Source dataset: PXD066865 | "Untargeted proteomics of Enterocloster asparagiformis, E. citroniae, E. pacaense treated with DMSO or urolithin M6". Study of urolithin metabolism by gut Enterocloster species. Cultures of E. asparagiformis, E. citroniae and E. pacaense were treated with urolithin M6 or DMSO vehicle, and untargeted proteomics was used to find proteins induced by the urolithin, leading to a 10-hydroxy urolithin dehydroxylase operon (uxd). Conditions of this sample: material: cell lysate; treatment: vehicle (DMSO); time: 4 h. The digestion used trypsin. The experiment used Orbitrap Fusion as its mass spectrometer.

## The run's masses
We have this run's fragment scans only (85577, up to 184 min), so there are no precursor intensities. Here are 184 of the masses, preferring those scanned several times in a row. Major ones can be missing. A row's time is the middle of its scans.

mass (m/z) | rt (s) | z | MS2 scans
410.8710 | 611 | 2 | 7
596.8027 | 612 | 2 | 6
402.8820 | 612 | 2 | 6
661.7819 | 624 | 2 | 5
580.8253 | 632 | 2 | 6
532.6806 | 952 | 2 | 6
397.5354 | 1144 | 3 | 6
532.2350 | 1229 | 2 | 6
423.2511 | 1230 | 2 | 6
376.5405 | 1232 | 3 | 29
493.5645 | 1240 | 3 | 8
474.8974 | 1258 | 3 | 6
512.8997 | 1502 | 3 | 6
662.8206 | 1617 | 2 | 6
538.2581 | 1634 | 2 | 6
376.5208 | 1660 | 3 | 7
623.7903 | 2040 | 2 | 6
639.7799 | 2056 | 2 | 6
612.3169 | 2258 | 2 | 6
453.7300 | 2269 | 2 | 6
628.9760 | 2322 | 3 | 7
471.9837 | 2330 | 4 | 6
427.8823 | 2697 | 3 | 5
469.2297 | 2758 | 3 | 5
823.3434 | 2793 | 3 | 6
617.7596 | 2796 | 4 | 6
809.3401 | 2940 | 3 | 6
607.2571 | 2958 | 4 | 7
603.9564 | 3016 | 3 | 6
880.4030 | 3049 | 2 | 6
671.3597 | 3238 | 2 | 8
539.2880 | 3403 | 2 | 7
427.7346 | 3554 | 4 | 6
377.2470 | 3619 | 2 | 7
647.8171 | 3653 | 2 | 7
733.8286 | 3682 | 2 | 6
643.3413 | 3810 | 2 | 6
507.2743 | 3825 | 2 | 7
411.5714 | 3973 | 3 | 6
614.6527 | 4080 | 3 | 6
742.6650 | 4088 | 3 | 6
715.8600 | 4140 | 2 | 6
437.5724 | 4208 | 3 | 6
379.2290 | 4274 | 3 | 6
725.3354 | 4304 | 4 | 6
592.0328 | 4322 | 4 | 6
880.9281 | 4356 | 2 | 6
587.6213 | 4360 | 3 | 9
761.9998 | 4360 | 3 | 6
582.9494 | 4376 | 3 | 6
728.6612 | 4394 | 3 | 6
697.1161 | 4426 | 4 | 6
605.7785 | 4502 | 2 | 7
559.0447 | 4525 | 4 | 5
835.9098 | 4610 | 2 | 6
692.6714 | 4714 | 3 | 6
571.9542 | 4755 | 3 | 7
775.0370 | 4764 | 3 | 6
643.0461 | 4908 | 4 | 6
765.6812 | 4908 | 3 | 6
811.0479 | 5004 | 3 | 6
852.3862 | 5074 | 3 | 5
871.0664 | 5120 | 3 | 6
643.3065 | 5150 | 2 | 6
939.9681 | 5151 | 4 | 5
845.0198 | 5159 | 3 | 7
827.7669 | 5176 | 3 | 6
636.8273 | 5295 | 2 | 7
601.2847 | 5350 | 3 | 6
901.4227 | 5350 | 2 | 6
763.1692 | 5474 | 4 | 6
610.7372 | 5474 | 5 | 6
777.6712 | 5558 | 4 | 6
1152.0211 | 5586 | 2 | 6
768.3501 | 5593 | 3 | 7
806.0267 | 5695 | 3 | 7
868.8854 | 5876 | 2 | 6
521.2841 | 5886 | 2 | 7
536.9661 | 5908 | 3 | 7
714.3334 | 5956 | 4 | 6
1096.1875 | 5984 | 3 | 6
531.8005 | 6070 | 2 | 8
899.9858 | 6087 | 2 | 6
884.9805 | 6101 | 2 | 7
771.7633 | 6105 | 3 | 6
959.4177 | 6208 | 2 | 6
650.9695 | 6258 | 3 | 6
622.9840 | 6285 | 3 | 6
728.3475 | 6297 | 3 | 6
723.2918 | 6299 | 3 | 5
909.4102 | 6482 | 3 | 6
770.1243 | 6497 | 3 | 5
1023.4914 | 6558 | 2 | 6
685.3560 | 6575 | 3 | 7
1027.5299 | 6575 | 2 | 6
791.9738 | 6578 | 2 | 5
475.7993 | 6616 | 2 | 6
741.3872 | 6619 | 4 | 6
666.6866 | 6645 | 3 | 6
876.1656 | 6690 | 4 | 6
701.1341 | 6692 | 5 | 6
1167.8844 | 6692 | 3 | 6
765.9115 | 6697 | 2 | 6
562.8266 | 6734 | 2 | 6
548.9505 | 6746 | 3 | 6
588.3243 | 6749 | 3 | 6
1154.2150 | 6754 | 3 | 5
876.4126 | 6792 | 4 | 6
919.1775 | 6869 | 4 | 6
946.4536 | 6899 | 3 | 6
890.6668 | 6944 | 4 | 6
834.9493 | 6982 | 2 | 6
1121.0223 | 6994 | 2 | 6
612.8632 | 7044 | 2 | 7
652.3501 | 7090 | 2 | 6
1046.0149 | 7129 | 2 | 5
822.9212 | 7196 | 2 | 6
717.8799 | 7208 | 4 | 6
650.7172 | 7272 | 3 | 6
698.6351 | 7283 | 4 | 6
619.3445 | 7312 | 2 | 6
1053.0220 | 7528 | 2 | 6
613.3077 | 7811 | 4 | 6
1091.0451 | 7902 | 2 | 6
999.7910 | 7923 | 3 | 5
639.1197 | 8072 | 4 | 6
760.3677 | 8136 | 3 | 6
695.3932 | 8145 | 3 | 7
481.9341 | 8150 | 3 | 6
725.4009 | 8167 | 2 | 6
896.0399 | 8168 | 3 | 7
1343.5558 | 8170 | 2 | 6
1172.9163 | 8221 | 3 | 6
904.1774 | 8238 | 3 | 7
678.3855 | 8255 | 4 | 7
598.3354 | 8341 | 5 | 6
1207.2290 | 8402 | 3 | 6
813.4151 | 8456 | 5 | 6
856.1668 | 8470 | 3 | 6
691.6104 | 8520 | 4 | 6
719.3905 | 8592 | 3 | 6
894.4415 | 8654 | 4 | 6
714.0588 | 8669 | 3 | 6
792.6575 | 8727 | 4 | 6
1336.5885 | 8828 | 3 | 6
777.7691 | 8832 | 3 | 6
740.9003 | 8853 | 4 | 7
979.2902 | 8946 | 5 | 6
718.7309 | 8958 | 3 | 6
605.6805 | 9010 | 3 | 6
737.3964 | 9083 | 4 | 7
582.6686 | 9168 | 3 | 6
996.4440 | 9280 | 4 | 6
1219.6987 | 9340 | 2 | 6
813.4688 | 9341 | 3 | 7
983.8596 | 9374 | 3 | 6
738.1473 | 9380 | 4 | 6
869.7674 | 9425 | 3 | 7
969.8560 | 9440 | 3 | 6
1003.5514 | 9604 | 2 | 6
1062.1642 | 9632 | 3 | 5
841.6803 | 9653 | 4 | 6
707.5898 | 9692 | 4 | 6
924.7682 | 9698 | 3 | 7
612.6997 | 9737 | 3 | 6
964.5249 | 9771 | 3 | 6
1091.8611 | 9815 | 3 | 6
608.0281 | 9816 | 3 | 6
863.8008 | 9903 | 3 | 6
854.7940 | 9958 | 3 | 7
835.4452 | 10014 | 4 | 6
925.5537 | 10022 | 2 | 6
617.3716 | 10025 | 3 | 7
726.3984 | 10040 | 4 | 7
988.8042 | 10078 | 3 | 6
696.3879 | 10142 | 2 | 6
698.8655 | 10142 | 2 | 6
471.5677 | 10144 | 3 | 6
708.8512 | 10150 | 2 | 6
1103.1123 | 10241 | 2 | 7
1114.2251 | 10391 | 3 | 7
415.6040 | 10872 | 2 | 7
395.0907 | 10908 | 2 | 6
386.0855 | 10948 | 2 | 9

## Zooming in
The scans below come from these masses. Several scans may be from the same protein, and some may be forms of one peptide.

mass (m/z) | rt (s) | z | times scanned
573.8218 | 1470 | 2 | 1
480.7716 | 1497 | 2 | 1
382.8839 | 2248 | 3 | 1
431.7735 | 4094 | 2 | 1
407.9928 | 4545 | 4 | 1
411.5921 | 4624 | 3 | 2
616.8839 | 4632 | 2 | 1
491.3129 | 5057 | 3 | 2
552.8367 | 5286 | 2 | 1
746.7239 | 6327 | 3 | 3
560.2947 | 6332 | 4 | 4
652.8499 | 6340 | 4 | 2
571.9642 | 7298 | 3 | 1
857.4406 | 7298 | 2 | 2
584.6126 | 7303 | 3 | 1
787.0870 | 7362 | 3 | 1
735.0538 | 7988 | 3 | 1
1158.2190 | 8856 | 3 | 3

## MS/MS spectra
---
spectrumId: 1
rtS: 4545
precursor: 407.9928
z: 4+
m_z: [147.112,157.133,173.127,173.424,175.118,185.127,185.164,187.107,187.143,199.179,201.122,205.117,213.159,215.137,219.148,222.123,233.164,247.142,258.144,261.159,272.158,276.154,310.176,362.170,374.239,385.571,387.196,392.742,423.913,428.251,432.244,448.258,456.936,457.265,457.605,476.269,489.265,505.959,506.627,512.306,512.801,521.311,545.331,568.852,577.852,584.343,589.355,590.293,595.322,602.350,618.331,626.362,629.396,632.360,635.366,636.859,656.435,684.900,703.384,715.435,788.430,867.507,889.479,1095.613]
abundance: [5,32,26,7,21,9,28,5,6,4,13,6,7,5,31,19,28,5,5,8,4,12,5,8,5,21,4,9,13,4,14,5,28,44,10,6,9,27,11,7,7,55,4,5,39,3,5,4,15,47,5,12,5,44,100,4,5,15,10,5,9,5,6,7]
Matches:
* LFVDIKEIKRPDR (99%)
Ions assigned:
635.366  y(10)++
521.311  y(8)++
457.265  y(7)++
577.852  y(9)++
219.148  int(FV-CO)
456.936  y(11)+++
233.164  a(2)+
505.959  y(12)+++
175.118  y(1)+
385.571  y(9)+++
684.900  y(11)++
423.913  y(10)+++
626.362  y(10)-H2O++
392.742  y(6)++
362.170  int(FVD)
261.159  b(2)+
512.801  y(8)-NH3++
512.306  y(8)-H2O++
247.142  int(FV)
258.144  int(KE)
448.258  y(7)-H2O++
568.852  y(9)-H2O++
387.196  y(3)+

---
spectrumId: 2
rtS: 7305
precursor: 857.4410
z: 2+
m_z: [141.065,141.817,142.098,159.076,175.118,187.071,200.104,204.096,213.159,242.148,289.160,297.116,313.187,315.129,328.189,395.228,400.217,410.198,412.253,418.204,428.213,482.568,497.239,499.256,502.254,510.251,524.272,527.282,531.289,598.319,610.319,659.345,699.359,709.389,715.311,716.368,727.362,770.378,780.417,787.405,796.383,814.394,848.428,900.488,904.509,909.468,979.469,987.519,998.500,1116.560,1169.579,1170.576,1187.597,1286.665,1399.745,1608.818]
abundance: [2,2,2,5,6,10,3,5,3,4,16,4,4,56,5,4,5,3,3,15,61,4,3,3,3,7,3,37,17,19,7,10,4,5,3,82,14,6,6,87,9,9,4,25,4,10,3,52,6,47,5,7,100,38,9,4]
Matches:
* DAQLVAESIAGQLENR (99%)
Ions assigned:
1187.597  y(11)+
787.405  y(7)+
716.368  y(6)+
428.213  b(4)+
315.129  b(3)+
987.519  y(9)+
1116.560  y(10)+
1286.665  y(12)+
527.282  b(5)+
900.488  y(8)+
598.319  b(6)+
531.289  y(4)+
289.160  y(2)+
418.204  y(3)+
727.362  b(7)+
187.071  b(2)+
659.345  y(5)+
909.468  b(9)-H2O+
796.383  b(8)-H2O+
1399.745  y(13)+
814.394  b(8)+
510.251  b(5)-NH3+
1170.576  y(11)-NH3+
770.378  y(7)-NH3+
175.118  y(1)+
159.076  a(2)+
400.217  a(4)+
1169.579  y(11)-H2O+
297.116  b(3)-H2O+
242.148  int(QL)
313.187  int(AQL)
848.428  precursor-H2O++
200.104  int(AQ)
410.198  b(4)-H2O+
412.253  int(AQLV)
213.159  int(LV)

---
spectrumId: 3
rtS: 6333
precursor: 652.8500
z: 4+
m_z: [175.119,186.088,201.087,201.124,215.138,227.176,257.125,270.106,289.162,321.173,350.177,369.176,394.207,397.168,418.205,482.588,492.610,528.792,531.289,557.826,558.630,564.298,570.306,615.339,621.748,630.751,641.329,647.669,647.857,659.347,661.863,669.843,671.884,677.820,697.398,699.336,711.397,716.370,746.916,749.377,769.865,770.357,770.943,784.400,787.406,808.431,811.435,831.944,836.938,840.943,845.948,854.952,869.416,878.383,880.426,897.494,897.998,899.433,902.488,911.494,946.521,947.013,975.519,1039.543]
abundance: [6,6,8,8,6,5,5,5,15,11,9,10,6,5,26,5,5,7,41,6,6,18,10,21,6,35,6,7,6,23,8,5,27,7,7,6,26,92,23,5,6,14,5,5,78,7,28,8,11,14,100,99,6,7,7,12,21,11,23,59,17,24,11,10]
Relative to scan 2, this peptide measures about 894.50 Da heavier. The peaks in common include that scan's y(1)+, y(2)+, y(3)+, y(4)+, y(5)+, y(6)+ and y(7)+.
Matches:
* EIKRPDRDAQLVAESIAGQLENR (99%)
Ions assigned:
845.948  b(15)-H2O++
854.952  b(15)++
716.370  y(6)+
787.406  y(7)+
911.494  b(16)++
531.289  y(4)+
811.435  b(14)++
711.397  b(12)++
418.205  y(3)+
947.013  b(17)++
746.916  b(13)++
902.488  b(16)-H2O++
659.347  y(5)+
289.162  y(2)+
975.519  b(18)++
321.173  y(5)-H2O++
570.306  b(15)+++
350.177  y(6)-NH3++
201.087  int(AE)
201.124  int(SI)
661.863  b(11)++
175.119  y(1)+
215.138  a(2)+
699.336  y(6)-NH3+
394.207  y(7)++
186.088  int(GQ)
257.125  int(AGQ)

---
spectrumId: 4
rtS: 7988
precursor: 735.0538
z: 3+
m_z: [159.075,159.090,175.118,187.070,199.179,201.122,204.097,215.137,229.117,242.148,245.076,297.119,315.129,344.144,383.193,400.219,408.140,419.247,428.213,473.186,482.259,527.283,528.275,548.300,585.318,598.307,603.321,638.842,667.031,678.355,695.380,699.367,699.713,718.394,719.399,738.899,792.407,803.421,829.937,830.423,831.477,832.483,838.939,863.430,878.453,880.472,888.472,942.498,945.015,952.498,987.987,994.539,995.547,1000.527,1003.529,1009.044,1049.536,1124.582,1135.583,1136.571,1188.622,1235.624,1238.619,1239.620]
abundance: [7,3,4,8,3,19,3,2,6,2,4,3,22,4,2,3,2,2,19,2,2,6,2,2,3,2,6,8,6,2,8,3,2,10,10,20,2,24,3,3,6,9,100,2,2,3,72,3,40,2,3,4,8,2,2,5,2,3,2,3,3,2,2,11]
Compared with scan 2, this peptide measures about 489.27 Da heavier. Shared peaks include scan 2's b(2)+, b(3)+, b(4)+, b(5)+ and y(1)+.
Matches:
* DAQLVAESIAGQLENRVSFR (99%)
Ions assigned:
838.939  y(15)++
888.472  y(16)++
945.015  y(17)++
803.421  y(14)++
315.129  b(3)+
738.899  y(13)++
428.213  b(4)+
201.122  int(SI)
638.842  y(11)++
695.380  y(12)++
187.070  b(2)+
159.075  a(2)+
527.283  b(5)+
603.321  y(10)++
1009.044  y(18)++
175.118  y(1)+
830.423  y(15)-NH3++
400.219  a(4)+
297.119  b(3)-H2O+
1188.622  y(10)-NH3+
829.937  y(15)-H2O++
1000.527  y(18)-NH3++
242.148  int(QL)
1003.529  y(8)-NH3+

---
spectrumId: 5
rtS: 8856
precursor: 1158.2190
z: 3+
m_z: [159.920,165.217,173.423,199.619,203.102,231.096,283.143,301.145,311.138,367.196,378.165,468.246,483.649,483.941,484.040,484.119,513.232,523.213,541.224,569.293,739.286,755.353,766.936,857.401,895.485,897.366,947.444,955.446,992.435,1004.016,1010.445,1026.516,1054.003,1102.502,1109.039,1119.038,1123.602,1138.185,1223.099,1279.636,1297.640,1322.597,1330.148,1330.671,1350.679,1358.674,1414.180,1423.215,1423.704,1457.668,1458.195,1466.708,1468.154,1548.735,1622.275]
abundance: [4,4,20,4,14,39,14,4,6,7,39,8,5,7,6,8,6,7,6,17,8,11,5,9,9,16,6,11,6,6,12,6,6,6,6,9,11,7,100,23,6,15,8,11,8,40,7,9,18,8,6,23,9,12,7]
Matches:
* TEFYSEGTIPLQTLRADIDYGFAEADTTYGK (99%)
Ions assigned:
1223.099  y(22)++
1358.674  y(25)++
231.096  b(2)+
378.165  b(3)+
1279.636  y(23)++
1466.708  y(27)++
569.293  y(5)+
897.366  b(8)-H2O+
1322.597  y(12)+
283.143  int(FY-CO)
203.102  a(2)+
1010.445  b(9)-H2O+
955.446  y(9)+
755.353  y(7)+
1423.215  y(26)++
1330.148  y(24)++
739.286  b(6)-H2O+
468.246  y(4)+
367.196  y(3)+
1414.180  y(26)-H2O++
523.213  b(4)-H2O+
1054.003  y(19)++
1458.195  y(27)-NH3++
1102.502  y(10)+
1109.039  y(20)-H2O++
541.224  b(4)+
513.232  a(4)+
311.138  int(FY)

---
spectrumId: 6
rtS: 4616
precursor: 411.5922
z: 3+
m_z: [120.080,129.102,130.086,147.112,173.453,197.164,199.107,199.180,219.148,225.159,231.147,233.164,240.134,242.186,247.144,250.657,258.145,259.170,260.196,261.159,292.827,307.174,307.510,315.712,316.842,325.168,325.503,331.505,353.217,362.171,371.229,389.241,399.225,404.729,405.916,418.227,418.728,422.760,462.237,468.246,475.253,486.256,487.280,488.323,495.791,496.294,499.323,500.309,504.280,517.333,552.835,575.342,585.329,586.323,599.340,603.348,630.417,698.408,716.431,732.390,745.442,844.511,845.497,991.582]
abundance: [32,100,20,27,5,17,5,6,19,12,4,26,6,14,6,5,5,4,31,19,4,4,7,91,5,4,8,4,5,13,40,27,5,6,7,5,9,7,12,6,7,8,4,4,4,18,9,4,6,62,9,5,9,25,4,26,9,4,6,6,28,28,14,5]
Matches:
* KLFVDIKEIK (99%)
Ions assigned:
129.102  y(1)-H2O+
315.712  y(5)++
517.333  y(4)+
371.229  y(3)-H2O+
120.080  imm(F)
260.196  y(2)+
745.442  y(6)+
844.511  y(7)+
147.112  y(1)+
389.241  y(3)+
233.164  int(LF-CO)
603.348  b(5)+
586.323  b(5)-NH3+
130.086  y(1)-NH3+
219.148  int(FV-CO)
261.159  int(LF)
496.294  y(8)++
242.186  b(2)+
362.171  int(FVD)
225.159  b(2)-NH3+
552.835  y(9)++
499.323  y(4)-H2O+
630.417  y(5)+
486.256  int(DIKE)
405.916  precursor-NH3+++
475.253  int(LFVD)
240.134  int(KE-H2O)
247.144  int(FV)
716.431  b(6)+
991.582  y(8)+
250.657  y(4)-NH3++
258.145  int(KE)
500.309  y(4)-NH3+
259.170  y(4)++
488.323  b(4)+

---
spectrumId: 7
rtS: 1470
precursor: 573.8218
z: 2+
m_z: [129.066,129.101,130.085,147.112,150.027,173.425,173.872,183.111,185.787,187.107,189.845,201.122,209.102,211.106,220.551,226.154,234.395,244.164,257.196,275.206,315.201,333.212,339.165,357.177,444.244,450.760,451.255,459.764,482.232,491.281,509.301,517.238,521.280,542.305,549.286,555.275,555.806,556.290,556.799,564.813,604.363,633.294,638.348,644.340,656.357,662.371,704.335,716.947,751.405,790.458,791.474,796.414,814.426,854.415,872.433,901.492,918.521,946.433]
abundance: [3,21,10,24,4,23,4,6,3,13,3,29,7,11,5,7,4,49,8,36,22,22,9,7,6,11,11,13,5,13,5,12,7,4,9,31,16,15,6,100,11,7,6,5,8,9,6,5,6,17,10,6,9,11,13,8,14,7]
Matches:
* EVQK[Carboxymethyl]LTDKK (70%)
* none of these (30%)
Ions assigned:
564.813  precursor-H2O++
275.206  y(2)+
201.122  a(2)+
147.112  y(1)+
129.101  y(1)-H2O+
790.458  y(6)+
918.521  y(7)+
459.764  y(7)++
491.281  y(4)+
872.433  b(7)+
604.363  y(5)+
450.760  y(7)-H2O++
854.415  b(7)-H2O+
211.106  b(2)-H2O+
451.255  y(7)-NH3++
130.085  y(1)-NH3+
339.165  b(3)-H2O+
901.492  y(7)-NH3+
656.357  b(5)+
257.196  y(2)-H2O+
357.177  b(3)+
638.348  b(5)-H2O+
509.301  y(8)++

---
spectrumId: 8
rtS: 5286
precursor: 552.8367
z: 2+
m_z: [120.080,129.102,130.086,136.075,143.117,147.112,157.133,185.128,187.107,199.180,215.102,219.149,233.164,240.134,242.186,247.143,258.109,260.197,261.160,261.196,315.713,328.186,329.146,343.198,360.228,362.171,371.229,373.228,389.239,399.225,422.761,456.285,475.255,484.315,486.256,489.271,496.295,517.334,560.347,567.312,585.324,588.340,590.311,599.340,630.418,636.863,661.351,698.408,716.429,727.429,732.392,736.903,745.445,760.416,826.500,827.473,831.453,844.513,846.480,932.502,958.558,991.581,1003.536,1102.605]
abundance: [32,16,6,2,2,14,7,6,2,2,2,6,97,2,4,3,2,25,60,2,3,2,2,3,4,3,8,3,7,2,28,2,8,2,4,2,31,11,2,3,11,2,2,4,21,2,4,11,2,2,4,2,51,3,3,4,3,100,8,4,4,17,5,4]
Against scan 6, this peptide measures about 128.10 Da lighter. Recurring here: scan 6's y(3)+, y(4)+, y(5)+, y(5)++, y(6)+, y(7)+, y(8)+ and y(8)++. Moved by the same mass: that scan's b(4)+ to 360.228 (b(3)+ here), b(5)+ to 475.255 (b(4)+ here), b(6)+ to 588.340 (b(5)+ here).
Matches:
* LFVDIKEIK (99%)
Ions assigned:
844.513  y(7)+
233.164  a(2)+
261.160  b(2)+
745.445  y(6)+
120.080  imm(F)
496.295  y(8)++
422.761  y(7)++
260.197  y(2)+
630.418  y(5)+
991.581  y(8)+
129.102  y(1)-H2O+
147.112  y(1)+
517.334  y(4)+
371.229  y(3)-H2O+
475.255  b(4)+
389.239  y(3)+
219.149  int(FV-CO)
130.086  y(1)-NH3+
486.256  int(DIKE)
827.473  b(7)-H2O+
242.186  y(2)-H2O+
360.228  b(3)+
958.558  b(8)+
362.171  int(FVD)
247.143  int(FV)
315.713  y(5)++
826.500  y(7)-H2O+
373.228  y(6)++
588.340  b(5)+
727.429  y(6)-H2O+
215.102  int(VD)
560.347  a(5)+
716.429  b(6)+
484.315  int(IKEI)
187.107  int(VD-CO)
328.186  int(VDI)

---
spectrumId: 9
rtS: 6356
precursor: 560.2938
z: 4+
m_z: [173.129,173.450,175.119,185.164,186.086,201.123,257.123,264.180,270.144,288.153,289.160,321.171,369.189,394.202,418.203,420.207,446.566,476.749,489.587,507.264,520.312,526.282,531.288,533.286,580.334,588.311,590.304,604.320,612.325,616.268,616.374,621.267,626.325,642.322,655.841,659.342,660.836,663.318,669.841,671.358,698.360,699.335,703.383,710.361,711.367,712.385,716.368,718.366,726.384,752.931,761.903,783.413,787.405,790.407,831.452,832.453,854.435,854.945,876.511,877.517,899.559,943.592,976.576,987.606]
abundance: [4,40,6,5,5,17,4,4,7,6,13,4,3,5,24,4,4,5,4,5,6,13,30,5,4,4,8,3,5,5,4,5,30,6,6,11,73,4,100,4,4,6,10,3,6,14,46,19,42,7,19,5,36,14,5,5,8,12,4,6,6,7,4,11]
Against scan 3, this peptide measures about 370.22 Da lighter. Recurring here: that scan's y(1)+, y(2)+, y(3)+, y(4)+, y(5)+, y(6)+, y(7)+ and y(7)++. Shifted by that mass, divided by the ion's charge: that scan's b(11)++ to 476.749 (b(8)++ here), b(12)++ to 526.282 (b(9)++ here), b(14)++ to 626.325 (b(11)++ here), b(15)++ to 669.841 (b(12)++ here), b(16)++ to 726.384 (b(13)++ here).
Matches:
* RPDRDAQLVAESIAGQLENR (99%)
Ions assigned:
669.841  b(12)++
660.836  b(12)-H2O++
716.368  y(6)+
726.384  b(13)++
787.405  y(7)+
531.288  y(4)+
626.325  b(11)++
418.203  y(3)+
761.903  b(14)++
201.123  int(SI)
790.407  b(15)++
289.160  y(2)+
526.282  b(9)++
854.945  b(16)++ iso1
659.342  y(5)+
854.435  b(16)++
175.119  y(1)+
642.322  y(5)-NH3+
699.335  y(6)-NH3+
186.086  int(GQ)
394.202  y(7)++
476.749  b(8)++
257.123  int(AGQ)
321.171  y(5)-H2O++
420.207  b(7)++
698.360  y(6)-H2O+
173.129  int(SI-CO)
369.189  b(3)+

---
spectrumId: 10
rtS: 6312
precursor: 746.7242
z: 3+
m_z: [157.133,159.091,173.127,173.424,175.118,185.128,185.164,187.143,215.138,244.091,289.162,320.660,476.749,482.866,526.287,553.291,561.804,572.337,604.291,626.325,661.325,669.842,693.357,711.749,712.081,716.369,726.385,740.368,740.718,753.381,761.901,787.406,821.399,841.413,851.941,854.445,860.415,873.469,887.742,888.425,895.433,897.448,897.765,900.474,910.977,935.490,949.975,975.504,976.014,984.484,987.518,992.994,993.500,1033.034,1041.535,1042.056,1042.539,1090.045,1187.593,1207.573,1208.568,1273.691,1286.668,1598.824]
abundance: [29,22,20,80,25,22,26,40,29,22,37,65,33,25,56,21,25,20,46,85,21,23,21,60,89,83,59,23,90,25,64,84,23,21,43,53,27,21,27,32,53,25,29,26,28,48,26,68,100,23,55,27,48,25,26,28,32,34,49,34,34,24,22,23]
Same neutral mass as scan 9, at another charge. Shared peaks include scan 9's b(12)++, b(13)++, b(14)++, b(16)++, y(1)+, y(2)+, y(6)+ and y(7)+.
Matches:
* RPDRDAQLVAESIAGQLENR (99%)
Ions assigned:
976.014  b(18)++ iso1
740.718  precursor-H2O+++
626.325  b(11)++
787.406  y(7)+
716.369  y(6)+
975.504  b(18)++
320.660  b(5)++
761.901  b(14)++
726.385  b(13)++
526.287  b(9)++
987.518  y(9)+
854.445  b(16)++
1187.593  y(11)+
993.500  y(18)++ iso1
935.490  y(17)++
289.162  y(2)+
476.749  b(8)++
157.133  int(IA-CO)
910.977  b(17)++
992.994  y(18)++
1041.535  y(19)++
561.804  b(10)++
753.381  b(14)-NH3++
175.118  y(1)+
1598.824  y(15)+
669.842  b(12)++
984.484  y(18)-NH3++
821.399  b(7)-H2O+
1286.668  y(12)+
185.128  int(IA)
244.091  int(EN)
553.291  b(10)-NH3++
661.325  b(12)-NH3++

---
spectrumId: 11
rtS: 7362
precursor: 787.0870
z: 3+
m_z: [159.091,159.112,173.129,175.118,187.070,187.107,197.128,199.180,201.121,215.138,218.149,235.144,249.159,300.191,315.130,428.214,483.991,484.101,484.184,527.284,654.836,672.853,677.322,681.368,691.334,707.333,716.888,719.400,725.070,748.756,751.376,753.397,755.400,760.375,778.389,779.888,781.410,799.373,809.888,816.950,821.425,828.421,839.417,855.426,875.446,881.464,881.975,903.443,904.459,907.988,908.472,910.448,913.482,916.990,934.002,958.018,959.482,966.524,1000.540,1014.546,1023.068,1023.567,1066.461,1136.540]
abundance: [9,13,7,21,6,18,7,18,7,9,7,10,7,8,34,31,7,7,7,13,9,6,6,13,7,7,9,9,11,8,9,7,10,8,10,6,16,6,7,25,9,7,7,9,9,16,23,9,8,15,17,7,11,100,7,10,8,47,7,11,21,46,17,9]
Against scan 4, the neutral mass is about 156.10 Da heavier. Shared peaks include that scan's b(2)+, b(3)+, b(4)+, b(5)+ and y(1)+. Moved by the same mass, divided by the ion's charge: scan 4's y(10)++ to 681.368 (y(11)++ here), y(11)++ to 716.888 (y(12)++ here), y(13)++ to 816.950 (y(14)++ here), y(14)++ to 881.464 (y(15)++ here), y(15)++ to 916.990 (y(16)++ here).
Matches:
* DAQLVAESIAGQLENRVSFRR (90%)
Ions assigned:
916.990  y(16)++
966.524  y(17)++
1023.567  y(18)++ iso1
315.130  b(3)+
428.214  b(4)+
816.950  y(14)++
1023.068  y(18)++
175.118  y(1)+
187.107  int(VS)
908.472  y(16)-NH3++
881.464  y(15)++
781.410  precursor-NH3+++
907.988  y(16)-H2O++
681.368  y(11)++
527.284  b(5)+
159.112  int(VS-CO)
1014.546  y(18)-NH3++
725.070  y(19)+++
958.018  y(17)-NH3++
716.888  y(12)++
839.417  b(16)-H2O++
910.448  b(9)-NH3+
173.129  int(SI-CO)
201.121  int(SI)
672.853  y(11)-NH3++
187.070  b(2)+

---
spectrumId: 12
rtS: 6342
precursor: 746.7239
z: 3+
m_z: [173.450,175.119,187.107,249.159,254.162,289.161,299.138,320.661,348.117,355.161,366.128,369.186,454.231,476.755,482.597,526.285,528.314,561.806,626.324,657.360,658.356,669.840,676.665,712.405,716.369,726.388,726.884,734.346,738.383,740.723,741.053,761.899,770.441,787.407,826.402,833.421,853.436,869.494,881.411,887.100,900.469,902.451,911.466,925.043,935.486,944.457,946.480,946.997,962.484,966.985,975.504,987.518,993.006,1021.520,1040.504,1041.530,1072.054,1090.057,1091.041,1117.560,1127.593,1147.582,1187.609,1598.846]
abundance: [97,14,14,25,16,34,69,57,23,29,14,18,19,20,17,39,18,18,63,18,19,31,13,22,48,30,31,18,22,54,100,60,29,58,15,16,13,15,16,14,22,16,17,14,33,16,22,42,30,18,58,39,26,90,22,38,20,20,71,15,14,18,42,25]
Same precursor as scan 10. The peaks in common include that scan's y(6)+, y(7)+, y(9)+, y(11)+, y(15)+, y(17)++, y(18)++ and y(19)++.
Matches:
* RPDRDAQLVAESIAGQLENR (99%)
Ions assigned:
741.053  precursor-NH3+++
626.324  b(11)++
761.899  b(14)++
787.407  y(7)+
975.504  b(18)++
320.661  b(5)++
740.723  precursor-H2O+++
716.369  y(6)+
1187.609  y(11)+
526.285  b(9)++
987.518  y(9)+
1041.530  y(19)++
289.161  y(2)+
935.486  y(17)++
669.840  b(12)++
726.884  b(13)++ iso1
726.388  b(13)++
993.006  y(18)++
1598.846  y(15)+
476.755  b(8)++
561.806  b(10)++
966.985  b(18)-NH3++
369.186  b(3)+
254.162  b(2)+
175.119  y(1)+

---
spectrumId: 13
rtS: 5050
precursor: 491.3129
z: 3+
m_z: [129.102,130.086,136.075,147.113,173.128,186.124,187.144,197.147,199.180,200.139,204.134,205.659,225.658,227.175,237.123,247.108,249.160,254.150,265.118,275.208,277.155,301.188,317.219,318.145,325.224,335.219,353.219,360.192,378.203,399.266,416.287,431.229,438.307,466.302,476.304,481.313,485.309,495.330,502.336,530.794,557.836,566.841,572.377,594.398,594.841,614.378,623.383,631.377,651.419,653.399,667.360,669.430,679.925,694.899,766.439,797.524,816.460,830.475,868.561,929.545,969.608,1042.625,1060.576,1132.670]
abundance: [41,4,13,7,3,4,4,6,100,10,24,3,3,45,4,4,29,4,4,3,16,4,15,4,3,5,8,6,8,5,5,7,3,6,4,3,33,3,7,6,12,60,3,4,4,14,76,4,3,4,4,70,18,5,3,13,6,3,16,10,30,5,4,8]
Matches:
* IIIYTAKPGVVIGK (99%)
Ions assigned:
199.180  a(2)+
623.383  y(12)++
669.430  y(7)+
566.841  y(11)++
227.175  b(2)+
129.102  y(1)-H2O+
485.309  y(10)++
969.608  y(10)+
249.160  int(IY-CO)
204.134  y(2)+
679.925  y(13)++
868.561  y(9)+
277.155  int(IY)
317.219  y(3)+
614.378  y(12)-H2O++
136.075  imm(Y)
797.524  y(8)+
557.836  y(11)-H2O++
200.139  int(AK)
353.219  int(PGVV)
1132.670  y(11)+
378.203  int(IYT)
147.113  y(1)+
466.302  int(PGVVI)
360.192  int(IYT-H2O)
399.266  y(8)++
416.287  y(4)+
335.219  y(7)++
254.150  int(PGV)
186.124  y(2)-H2O+
301.188  int(TAK)
130.086  y(1)-NH3+
476.304  y(10)-H2O++
265.118  int(YT)
247.108  int(YT-H2O)
237.123  int(YT-CO)
572.377  y(6)+

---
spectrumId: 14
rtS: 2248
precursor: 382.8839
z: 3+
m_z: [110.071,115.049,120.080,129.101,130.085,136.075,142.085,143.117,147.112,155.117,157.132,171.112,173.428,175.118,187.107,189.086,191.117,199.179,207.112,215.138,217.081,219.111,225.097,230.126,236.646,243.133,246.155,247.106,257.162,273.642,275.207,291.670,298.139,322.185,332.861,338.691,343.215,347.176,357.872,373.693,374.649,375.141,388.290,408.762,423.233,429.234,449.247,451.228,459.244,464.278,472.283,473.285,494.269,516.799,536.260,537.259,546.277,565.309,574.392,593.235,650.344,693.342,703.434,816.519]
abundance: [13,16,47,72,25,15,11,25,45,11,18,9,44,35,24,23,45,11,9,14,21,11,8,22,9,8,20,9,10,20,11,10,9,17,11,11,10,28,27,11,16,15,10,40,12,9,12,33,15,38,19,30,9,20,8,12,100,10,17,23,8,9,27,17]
Matches:
* GGSEIEK[Carboxymethyl]LKK (75%)
* none of these (25%)
Ions assigned:
129.101  y(1)-H2O+
147.112  y(1)+
408.762  y(6)++
464.278  y(7)-H2O++
473.285  y(7)++
703.434  y(5)+
130.085  y(1)-NH3+
516.799  y(8)++
574.392  y(4)+
816.519  y(6)+
115.049  b(2)+
275.207  y(2)+
343.215  y(5)-H2O++
388.290  y(3)+
429.234  int(IEK[Carboxymethyl])

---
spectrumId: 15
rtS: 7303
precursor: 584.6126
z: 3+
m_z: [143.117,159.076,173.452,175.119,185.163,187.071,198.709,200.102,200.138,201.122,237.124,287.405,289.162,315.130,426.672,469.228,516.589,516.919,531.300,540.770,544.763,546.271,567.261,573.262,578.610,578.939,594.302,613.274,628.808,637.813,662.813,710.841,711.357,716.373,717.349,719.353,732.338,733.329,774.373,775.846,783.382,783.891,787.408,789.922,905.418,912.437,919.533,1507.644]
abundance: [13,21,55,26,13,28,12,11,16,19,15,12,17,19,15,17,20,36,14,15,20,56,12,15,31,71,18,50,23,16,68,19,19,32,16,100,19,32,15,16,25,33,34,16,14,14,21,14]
Against scan 2, the neutral mass is about 37.95 Da heavier. The peaks in common include scan 2's b(2)+, b(3)+, y(1)+, y(2)+, y(6)+ and y(7)+.
Matches:
* DAQLVAESIAGQLENR + a calcium ion in place of two protons (+37.947 Da) (site open) (90%)
Ions assigned:
719.353  y(13)++
578.939  precursor-NH3+++
662.813  y(12)++
546.271  y(15)+++
613.274  y(11)++
787.408  y(7)+
783.891  y(14)++ iso1
716.373  y(6)+
578.610  precursor-H2O+++
187.071  b(2)+
175.119  y(1)+
783.382  y(14)++
159.076  a(2)+
201.122  int(SI)
315.130  b(3)+
710.841  y(13)-NH3++
289.162  y(2)+
774.373  y(14)-H2O++
200.102  int(AQ)

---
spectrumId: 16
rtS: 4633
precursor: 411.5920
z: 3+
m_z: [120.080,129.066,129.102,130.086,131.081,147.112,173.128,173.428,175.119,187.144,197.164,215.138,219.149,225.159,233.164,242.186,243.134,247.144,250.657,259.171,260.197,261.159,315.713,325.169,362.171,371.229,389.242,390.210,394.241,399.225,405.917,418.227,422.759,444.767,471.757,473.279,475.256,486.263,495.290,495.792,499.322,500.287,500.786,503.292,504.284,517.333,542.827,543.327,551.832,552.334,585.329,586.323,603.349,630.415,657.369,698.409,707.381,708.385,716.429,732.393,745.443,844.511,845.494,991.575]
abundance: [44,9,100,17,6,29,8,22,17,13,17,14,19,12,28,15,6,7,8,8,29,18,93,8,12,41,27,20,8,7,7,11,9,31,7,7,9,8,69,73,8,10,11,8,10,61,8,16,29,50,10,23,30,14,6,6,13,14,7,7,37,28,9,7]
Same precursor as scan 6 and at about the same time. Shared peaks include that scan's y(3)+, y(4)+, y(4)++, y(5)+, y(5)++, y(6)+, y(7)+ and y(8)+.
Matches:
* KLFVDIKEIK (99%)
Ions assigned:
129.102  y(1)-H2O+
315.713  y(5)++
517.333  y(4)+
120.080  imm(F)
371.229  y(3)-H2O+
745.443  y(6)+
603.349  b(5)+
147.112  y(1)+
260.197  y(2)+
233.164  int(LF-CO)
844.511  y(7)+
389.242  y(3)+
586.323  b(5)-NH3+
219.149  int(FV-CO)
261.159  int(LF)
130.086  y(1)-NH3+
242.186  b(2)+
215.138  int(EI-CO)
630.415  y(5)+
225.159  b(2)-NH3+
362.171  int(FVD)
422.759  y(7)++
475.256  int(LFVD)
499.322  y(4)-H2O+
259.171  y(4)++
250.657  y(4)-NH3++
405.917  precursor-NH3+++
247.144  int(FV)
716.429  b(6)+
991.575  y(8)+
243.134  int(EI)

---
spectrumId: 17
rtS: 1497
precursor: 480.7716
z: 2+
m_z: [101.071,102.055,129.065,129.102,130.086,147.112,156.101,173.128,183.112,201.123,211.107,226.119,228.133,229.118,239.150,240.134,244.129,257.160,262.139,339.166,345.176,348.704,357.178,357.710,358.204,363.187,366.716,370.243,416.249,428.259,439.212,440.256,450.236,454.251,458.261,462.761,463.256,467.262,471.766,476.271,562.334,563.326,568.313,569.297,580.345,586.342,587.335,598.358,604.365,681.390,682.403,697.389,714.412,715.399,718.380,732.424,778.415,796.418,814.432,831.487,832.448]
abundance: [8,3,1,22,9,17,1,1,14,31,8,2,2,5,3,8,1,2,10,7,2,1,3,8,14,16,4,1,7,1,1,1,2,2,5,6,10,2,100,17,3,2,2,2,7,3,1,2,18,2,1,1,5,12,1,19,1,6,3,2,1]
Matches:
* EVQKLTDK (99%)
Ions assigned:
471.766  precursor-H2O++
201.123  a(2)+
129.102  y(1)-H2O+
732.424  y(6)+
604.365  y(5)+
147.112  y(1)+
476.271  y(4)+
363.187  y(3)+
358.204  y(6)-NH3++
715.399  y(6)-NH3+
262.139  y(2)+
130.086  y(1)-NH3+
211.107  b(2)-H2O+
357.710  y(6)-H2O++
101.071  imm(Q)
416.249  y(7)++
339.166  b(3)-H2O+
580.345  b(5)-H2O+
796.418  b(7)-H2O+
714.412  y(6)-H2O+
458.261  y(4)-H2O+
229.118  b(2)+
366.716  y(6)++
814.432  b(7)+
102.055  a(1)+
357.178  b(3)+
228.133  int(VQ)
467.262  b(4)-H2O+
831.487  y(7)+
598.358  b(5)+
681.390  b(6)-H2O+
257.160  int(QK)
345.176  y(3)-H2O+
244.129  y(2)-H2O+
370.243  int(QKL)
587.335  y(5)-NH3+

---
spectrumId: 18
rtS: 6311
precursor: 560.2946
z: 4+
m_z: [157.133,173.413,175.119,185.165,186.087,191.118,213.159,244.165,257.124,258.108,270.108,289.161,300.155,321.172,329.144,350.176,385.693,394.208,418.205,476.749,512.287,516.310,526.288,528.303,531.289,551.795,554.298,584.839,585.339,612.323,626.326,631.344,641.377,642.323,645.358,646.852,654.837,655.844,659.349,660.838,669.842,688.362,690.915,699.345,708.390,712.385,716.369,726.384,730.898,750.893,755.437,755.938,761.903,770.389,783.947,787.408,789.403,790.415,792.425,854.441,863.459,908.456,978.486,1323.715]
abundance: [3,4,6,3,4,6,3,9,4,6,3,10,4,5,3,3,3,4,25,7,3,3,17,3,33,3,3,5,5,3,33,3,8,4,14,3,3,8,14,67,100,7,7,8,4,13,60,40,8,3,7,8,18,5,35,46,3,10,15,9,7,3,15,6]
The same neutral mass as scan 12, in a different charge state. Shared peaks include that scan's b(11)++, b(12)++, b(13)++, b(14)++, y(1)+, y(2)+, y(6)+ and y(7)+.
Matches:
* RPDRDAQLVAESIAGQLENR (99%)
Ions assigned:
669.842  b(12)++
660.838  b(12)-H2O++
716.369  y(6)+
787.408  y(7)+
726.384  b(13)++
626.326  b(11)++
531.289  y(4)+
418.205  y(3)+
761.903  b(14)++
526.288  b(9)++
659.349  y(5)+
289.161  y(2)+
790.415  b(15)++
854.441  b(16)++
699.345  y(6)-NH3+
476.749  b(8)++
175.119  y(1)+
321.172  y(5)-H2O++
770.389  y(7)-NH3+
642.323  y(5)-NH3+
257.124  int(AGQ)
186.087  int(GQ)
300.155  int(VAE)
394.208  y(7)++
213.159  int(LV)
385.693  y(7)-NH3++
350.176  y(6)-NH3++
185.165  int(LV-CO)

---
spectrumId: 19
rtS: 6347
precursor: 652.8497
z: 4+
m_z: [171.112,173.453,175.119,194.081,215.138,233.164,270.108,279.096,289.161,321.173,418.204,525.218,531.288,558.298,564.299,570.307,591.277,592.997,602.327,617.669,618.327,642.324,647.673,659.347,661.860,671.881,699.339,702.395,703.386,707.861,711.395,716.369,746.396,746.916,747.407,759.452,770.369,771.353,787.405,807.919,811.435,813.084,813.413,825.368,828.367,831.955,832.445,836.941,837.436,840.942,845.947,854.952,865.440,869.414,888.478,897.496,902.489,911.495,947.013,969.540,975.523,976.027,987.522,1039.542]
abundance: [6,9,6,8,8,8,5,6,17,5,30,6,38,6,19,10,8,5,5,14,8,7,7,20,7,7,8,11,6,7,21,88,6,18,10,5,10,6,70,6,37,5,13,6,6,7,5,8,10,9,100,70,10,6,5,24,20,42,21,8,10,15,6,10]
The same precursor as scan 3 and at about the same time. Recurring here: that scan's b(18)++, y(1)+, y(2)+, y(3)+, y(4)+, y(5)+, y(6)+ and y(7)+.
Matches:
* EIKRPDRDAQLVAESIAGQLENR (99%)
Ions assigned:
845.947  b(15)-H2O++
716.369  y(6)+
854.952  b(15)++
787.405  y(7)+
911.495  b(16)++
531.288  y(4)+
811.435  b(14)++
418.204  y(3)+
947.013  b(17)++
711.395  b(12)++
659.347  y(5)+
902.489  b(16)-H2O++
746.916  b(13)++
289.161  y(2)+
976.027  b(18)++ iso1
702.395  b(12)-H2O++
975.523  b(18)++
570.307  b(15)+++
699.339  y(6)-NH3+
215.138  a(2)+
642.324  y(5)-NH3+
661.860  b(11)++
175.119  y(1)+
987.522  y(9)+
171.112  int(VA)
321.173  y(5)-H2O++

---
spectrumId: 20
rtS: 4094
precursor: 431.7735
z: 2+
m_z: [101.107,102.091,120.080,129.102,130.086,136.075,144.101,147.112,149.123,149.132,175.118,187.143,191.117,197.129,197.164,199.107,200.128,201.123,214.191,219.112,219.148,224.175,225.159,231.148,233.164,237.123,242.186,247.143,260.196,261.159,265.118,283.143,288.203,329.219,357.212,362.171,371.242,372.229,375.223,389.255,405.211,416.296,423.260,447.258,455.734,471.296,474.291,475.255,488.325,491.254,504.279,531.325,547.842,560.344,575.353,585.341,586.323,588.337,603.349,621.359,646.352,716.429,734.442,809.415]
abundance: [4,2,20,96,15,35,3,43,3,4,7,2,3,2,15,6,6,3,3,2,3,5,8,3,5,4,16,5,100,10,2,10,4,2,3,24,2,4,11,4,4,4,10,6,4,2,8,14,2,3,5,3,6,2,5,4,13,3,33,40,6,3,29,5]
Relative to scan 16, the neutral mass is about 370.22 Da lighter. Recurring here: that scan's b(2)+, b(5)+, b(6)+, y(1)+ and y(2)+. Shifted by that mass: that scan's y(6)+ to 375.223 (y(3)+ here), y(7)+ to 474.291 (y(4)+ here), y(8)+ to 621.359 (y(5)+ here).
Matches:
* KLFVDIK (99%)
Ions assigned:
260.196  y(2)+
129.102  y(1)-H2O+
147.112  y(1)+
621.359  y(5)+
603.349  b(5)+
734.442  y(6)+
362.171  int(FVD)
120.080  imm(F)
242.186  b(2)+
130.086  y(1)-NH3+
475.255  int(LFVD)
586.323  b(5)-NH3+
375.223  y(3)+
261.159  int(LF)
423.260  precursor-NH3++
225.159  b(2)-NH3+
474.291  y(4)+
575.353  a(5)+
233.164  int(LF-CO)
224.175  b(2)-H2O+
247.143  int(FV)
389.255  b(3)+
101.107  a(1)+
372.229  b(3)-NH3+
585.341  b(5)-H2O+
357.212  y(3)-H2O+
716.429  b(6)+
219.148  int(FV-CO)
214.191  a(2)+
371.242  b(3)-H2O+
488.325  b(4)+
471.296  b(4)-NH3+
Likely interfering peptide: YFATYDDKLR, charge 3, m/z 431.22; its peaks: y(1)+ 175.118, y(2)+ 288.203, y(3)+ 416.296, y(4)+ 531.325, y(5)+ 646.352, y(6)+ 809.415

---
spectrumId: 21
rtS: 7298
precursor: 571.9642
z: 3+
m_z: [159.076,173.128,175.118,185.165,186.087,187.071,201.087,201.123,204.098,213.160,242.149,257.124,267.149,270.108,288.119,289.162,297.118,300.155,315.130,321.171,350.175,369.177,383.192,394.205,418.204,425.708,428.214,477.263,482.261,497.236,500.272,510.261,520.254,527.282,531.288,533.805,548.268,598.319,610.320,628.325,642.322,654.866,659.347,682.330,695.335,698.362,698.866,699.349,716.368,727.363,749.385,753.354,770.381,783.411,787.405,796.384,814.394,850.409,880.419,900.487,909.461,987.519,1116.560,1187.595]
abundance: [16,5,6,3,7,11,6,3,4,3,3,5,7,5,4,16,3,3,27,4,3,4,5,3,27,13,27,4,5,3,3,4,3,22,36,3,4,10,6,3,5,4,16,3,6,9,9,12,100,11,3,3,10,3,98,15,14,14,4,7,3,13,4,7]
The same neutral mass as scan 2, at another charge and at about the same time. Recurring here: that scan's y(4)+, y(5)+, y(6)+, y(7)+, y(8)+, y(9)+, y(10)+ and y(11)+.
Matches:
* DAQLVAESIAGQLENR (99%)
Ions assigned:
716.368  y(6)+
787.405  y(7)+
531.288  y(4)+
418.204  y(3)+
428.214  b(4)+
315.130  b(3)+
527.282  b(5)+
659.347  y(5)+
289.162  y(2)+
159.076  a(2)+
796.384  b(8)-H2O+
814.394  b(8)+
987.519  y(9)+
727.363  b(7)+
187.071  b(2)+
598.319  b(6)+
770.381  y(7)-NH3+
698.362  y(6)-H2O+
900.487  y(8)+
186.087  int(GQ)
1187.595  y(11)+
175.118  y(1)+
201.087  int(AE)
270.108  int(AES-H2O)
642.322  y(5)-NH3+
173.128  int(SI-CO)
257.124  int(AGQ)
321.171  y(5)-H2O++
288.119  int(AES)
1116.560  y(10)+
510.261  b(5)-NH3+
394.205  y(7)++
909.461  b(9)-H2O+
185.165  int(LV-CO)
213.160  int(LV)
350.175  y(6)-NH3++
297.118  b(3)-H2O+
300.155  int(VAE)
242.149  int(QL)
201.123  int(SI)

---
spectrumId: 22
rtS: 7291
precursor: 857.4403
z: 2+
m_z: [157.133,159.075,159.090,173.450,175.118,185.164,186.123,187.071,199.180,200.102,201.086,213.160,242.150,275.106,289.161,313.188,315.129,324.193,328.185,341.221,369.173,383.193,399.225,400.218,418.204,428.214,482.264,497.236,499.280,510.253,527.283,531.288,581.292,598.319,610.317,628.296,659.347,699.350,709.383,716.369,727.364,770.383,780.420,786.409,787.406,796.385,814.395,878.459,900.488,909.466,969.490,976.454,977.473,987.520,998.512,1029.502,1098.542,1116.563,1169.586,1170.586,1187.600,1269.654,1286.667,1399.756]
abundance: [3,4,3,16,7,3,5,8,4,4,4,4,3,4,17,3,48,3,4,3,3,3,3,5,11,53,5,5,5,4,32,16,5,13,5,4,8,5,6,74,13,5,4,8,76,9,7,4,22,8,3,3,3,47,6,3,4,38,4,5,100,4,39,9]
Same precursor as scan 2 and at about the same time. Recurring here: scan 2's y(6)+, y(7)+, y(8)+, y(9)+, y(10)+, y(11)+, y(12)+ and y(13)+.
Matches:
* DAQLVAESIAGQLENR (99%)
Ions assigned:
1187.600  y(11)+
787.406  y(7)+
716.369  y(6)+
428.214  b(4)+
315.129  b(3)+
987.520  y(9)+
1286.667  y(12)+
1116.563  y(10)+
527.283  b(5)+
900.488  y(8)+
289.161  y(2)+
531.288  y(4)+
598.319  b(6)+
727.364  b(7)+
418.204  y(3)+
1399.756  y(13)+
796.385  b(8)-H2O+
187.071  b(2)+
659.347  y(5)+
909.466  b(9)-H2O+
814.395  b(8)+
175.118  y(1)+
998.512  b(10)+
770.383  y(7)-NH3+
1170.586  y(11)-H2O+ iso1
581.292  b(6)-NH3+
400.218  a(4)+
159.075  a(2)+
1169.586  y(11)-H2O+
201.086  int(AE)
213.160  int(LV)
510.253  b(5)-NH3+
1098.542  y(10)-H2O+
200.102  int(AQ)
242.150  int(QL)
313.188  int(AQL)
185.164  int(LV-CO)

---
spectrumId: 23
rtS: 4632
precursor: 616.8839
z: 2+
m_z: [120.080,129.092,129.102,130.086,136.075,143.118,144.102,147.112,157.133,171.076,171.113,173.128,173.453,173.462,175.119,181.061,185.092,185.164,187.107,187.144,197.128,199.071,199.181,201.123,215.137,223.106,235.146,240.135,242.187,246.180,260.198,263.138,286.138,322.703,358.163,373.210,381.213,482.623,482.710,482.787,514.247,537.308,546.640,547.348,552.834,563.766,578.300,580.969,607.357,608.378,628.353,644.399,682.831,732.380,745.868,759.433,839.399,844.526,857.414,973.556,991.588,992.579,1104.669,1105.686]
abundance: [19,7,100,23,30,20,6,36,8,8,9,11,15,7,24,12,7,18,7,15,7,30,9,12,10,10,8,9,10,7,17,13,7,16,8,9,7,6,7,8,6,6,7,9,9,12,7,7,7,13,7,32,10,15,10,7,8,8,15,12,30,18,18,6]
Same neutral mass as scan 16, in a different charge state and at about the same time. Recurring here: scan 16's b(2)+, y(1)+, y(2)+ and y(8)+.
Matches:
* KLFVDIKEIK (98%)
Ions assigned:
129.102  y(1)-H2O+
147.112  y(1)+
991.588  y(8)+
130.086  y(1)-NH3+
120.080  imm(F)
1104.669  y(9)+
260.198  y(2)+
608.378  precursor-NH3++
973.556  b(8)+
242.187  b(2)+
552.834  y(9)++
844.526  b(7)+

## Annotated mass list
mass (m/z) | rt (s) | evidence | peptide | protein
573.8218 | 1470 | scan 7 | EVQK[Carboxymethyl]LTDKK (uncertain) | rpsC, if the peptide is right
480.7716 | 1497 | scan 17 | EVQKLTDK | rpsC
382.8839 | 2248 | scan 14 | GGSEIEK[Carboxymethyl]LKK (uncertain) | rpsC, if the peptide is right
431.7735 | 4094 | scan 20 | KLFVDIK | rpsC
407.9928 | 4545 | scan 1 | LFVDIKEIKRPDR | rpsC
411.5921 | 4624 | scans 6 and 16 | KLFVDIKEIK | rpsC
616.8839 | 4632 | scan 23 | KLFVDIKEIK | rpsC
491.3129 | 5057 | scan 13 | IIIYTAKPGVVIGK | rpsC
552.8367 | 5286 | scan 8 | LFVDIKEIK | rpsC
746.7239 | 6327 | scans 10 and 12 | RPDRDAQLVAESIAGQLENR | rpsC
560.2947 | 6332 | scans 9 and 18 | RPDRDAQLVAESIAGQLENR | rpsC
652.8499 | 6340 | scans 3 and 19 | EIKRPDRDAQLVAESIAGQLENR | rpsC
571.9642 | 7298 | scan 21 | DAQLVAESIAGQLENR | rpsC
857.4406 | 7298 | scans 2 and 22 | DAQLVAESIAGQLENR | rpsC
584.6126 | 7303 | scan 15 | DAQLVAESIAGQLENR with a calcium ion in place of two protons (+37.947 Da); the site is not settled | rpsC
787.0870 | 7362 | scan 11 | DAQLVAESIAGQLENRVSFRR | rpsC
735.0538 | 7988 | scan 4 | DAQLVAESIAGQLENRVSFR | rpsC
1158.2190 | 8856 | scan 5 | TEFYSEGTIPLQTLRADIDYGFAEADTTYGK | rpsC

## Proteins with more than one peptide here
- Scans 1, 2, 3, 4, 5, 6, 8, 9, 10, 11, 12, 13, 15, 16, 17, 18, 19, 20, 21, 22 and 23: 12 peptides of Small ribosomal subunit protein uS3 (rpsC, A0A3E2V8G9, Enterocloster citroniae). These scans cover residues 65-78, 89-131 and 164-194 of its 218 residues. Scans 7 and 14 may belong here too.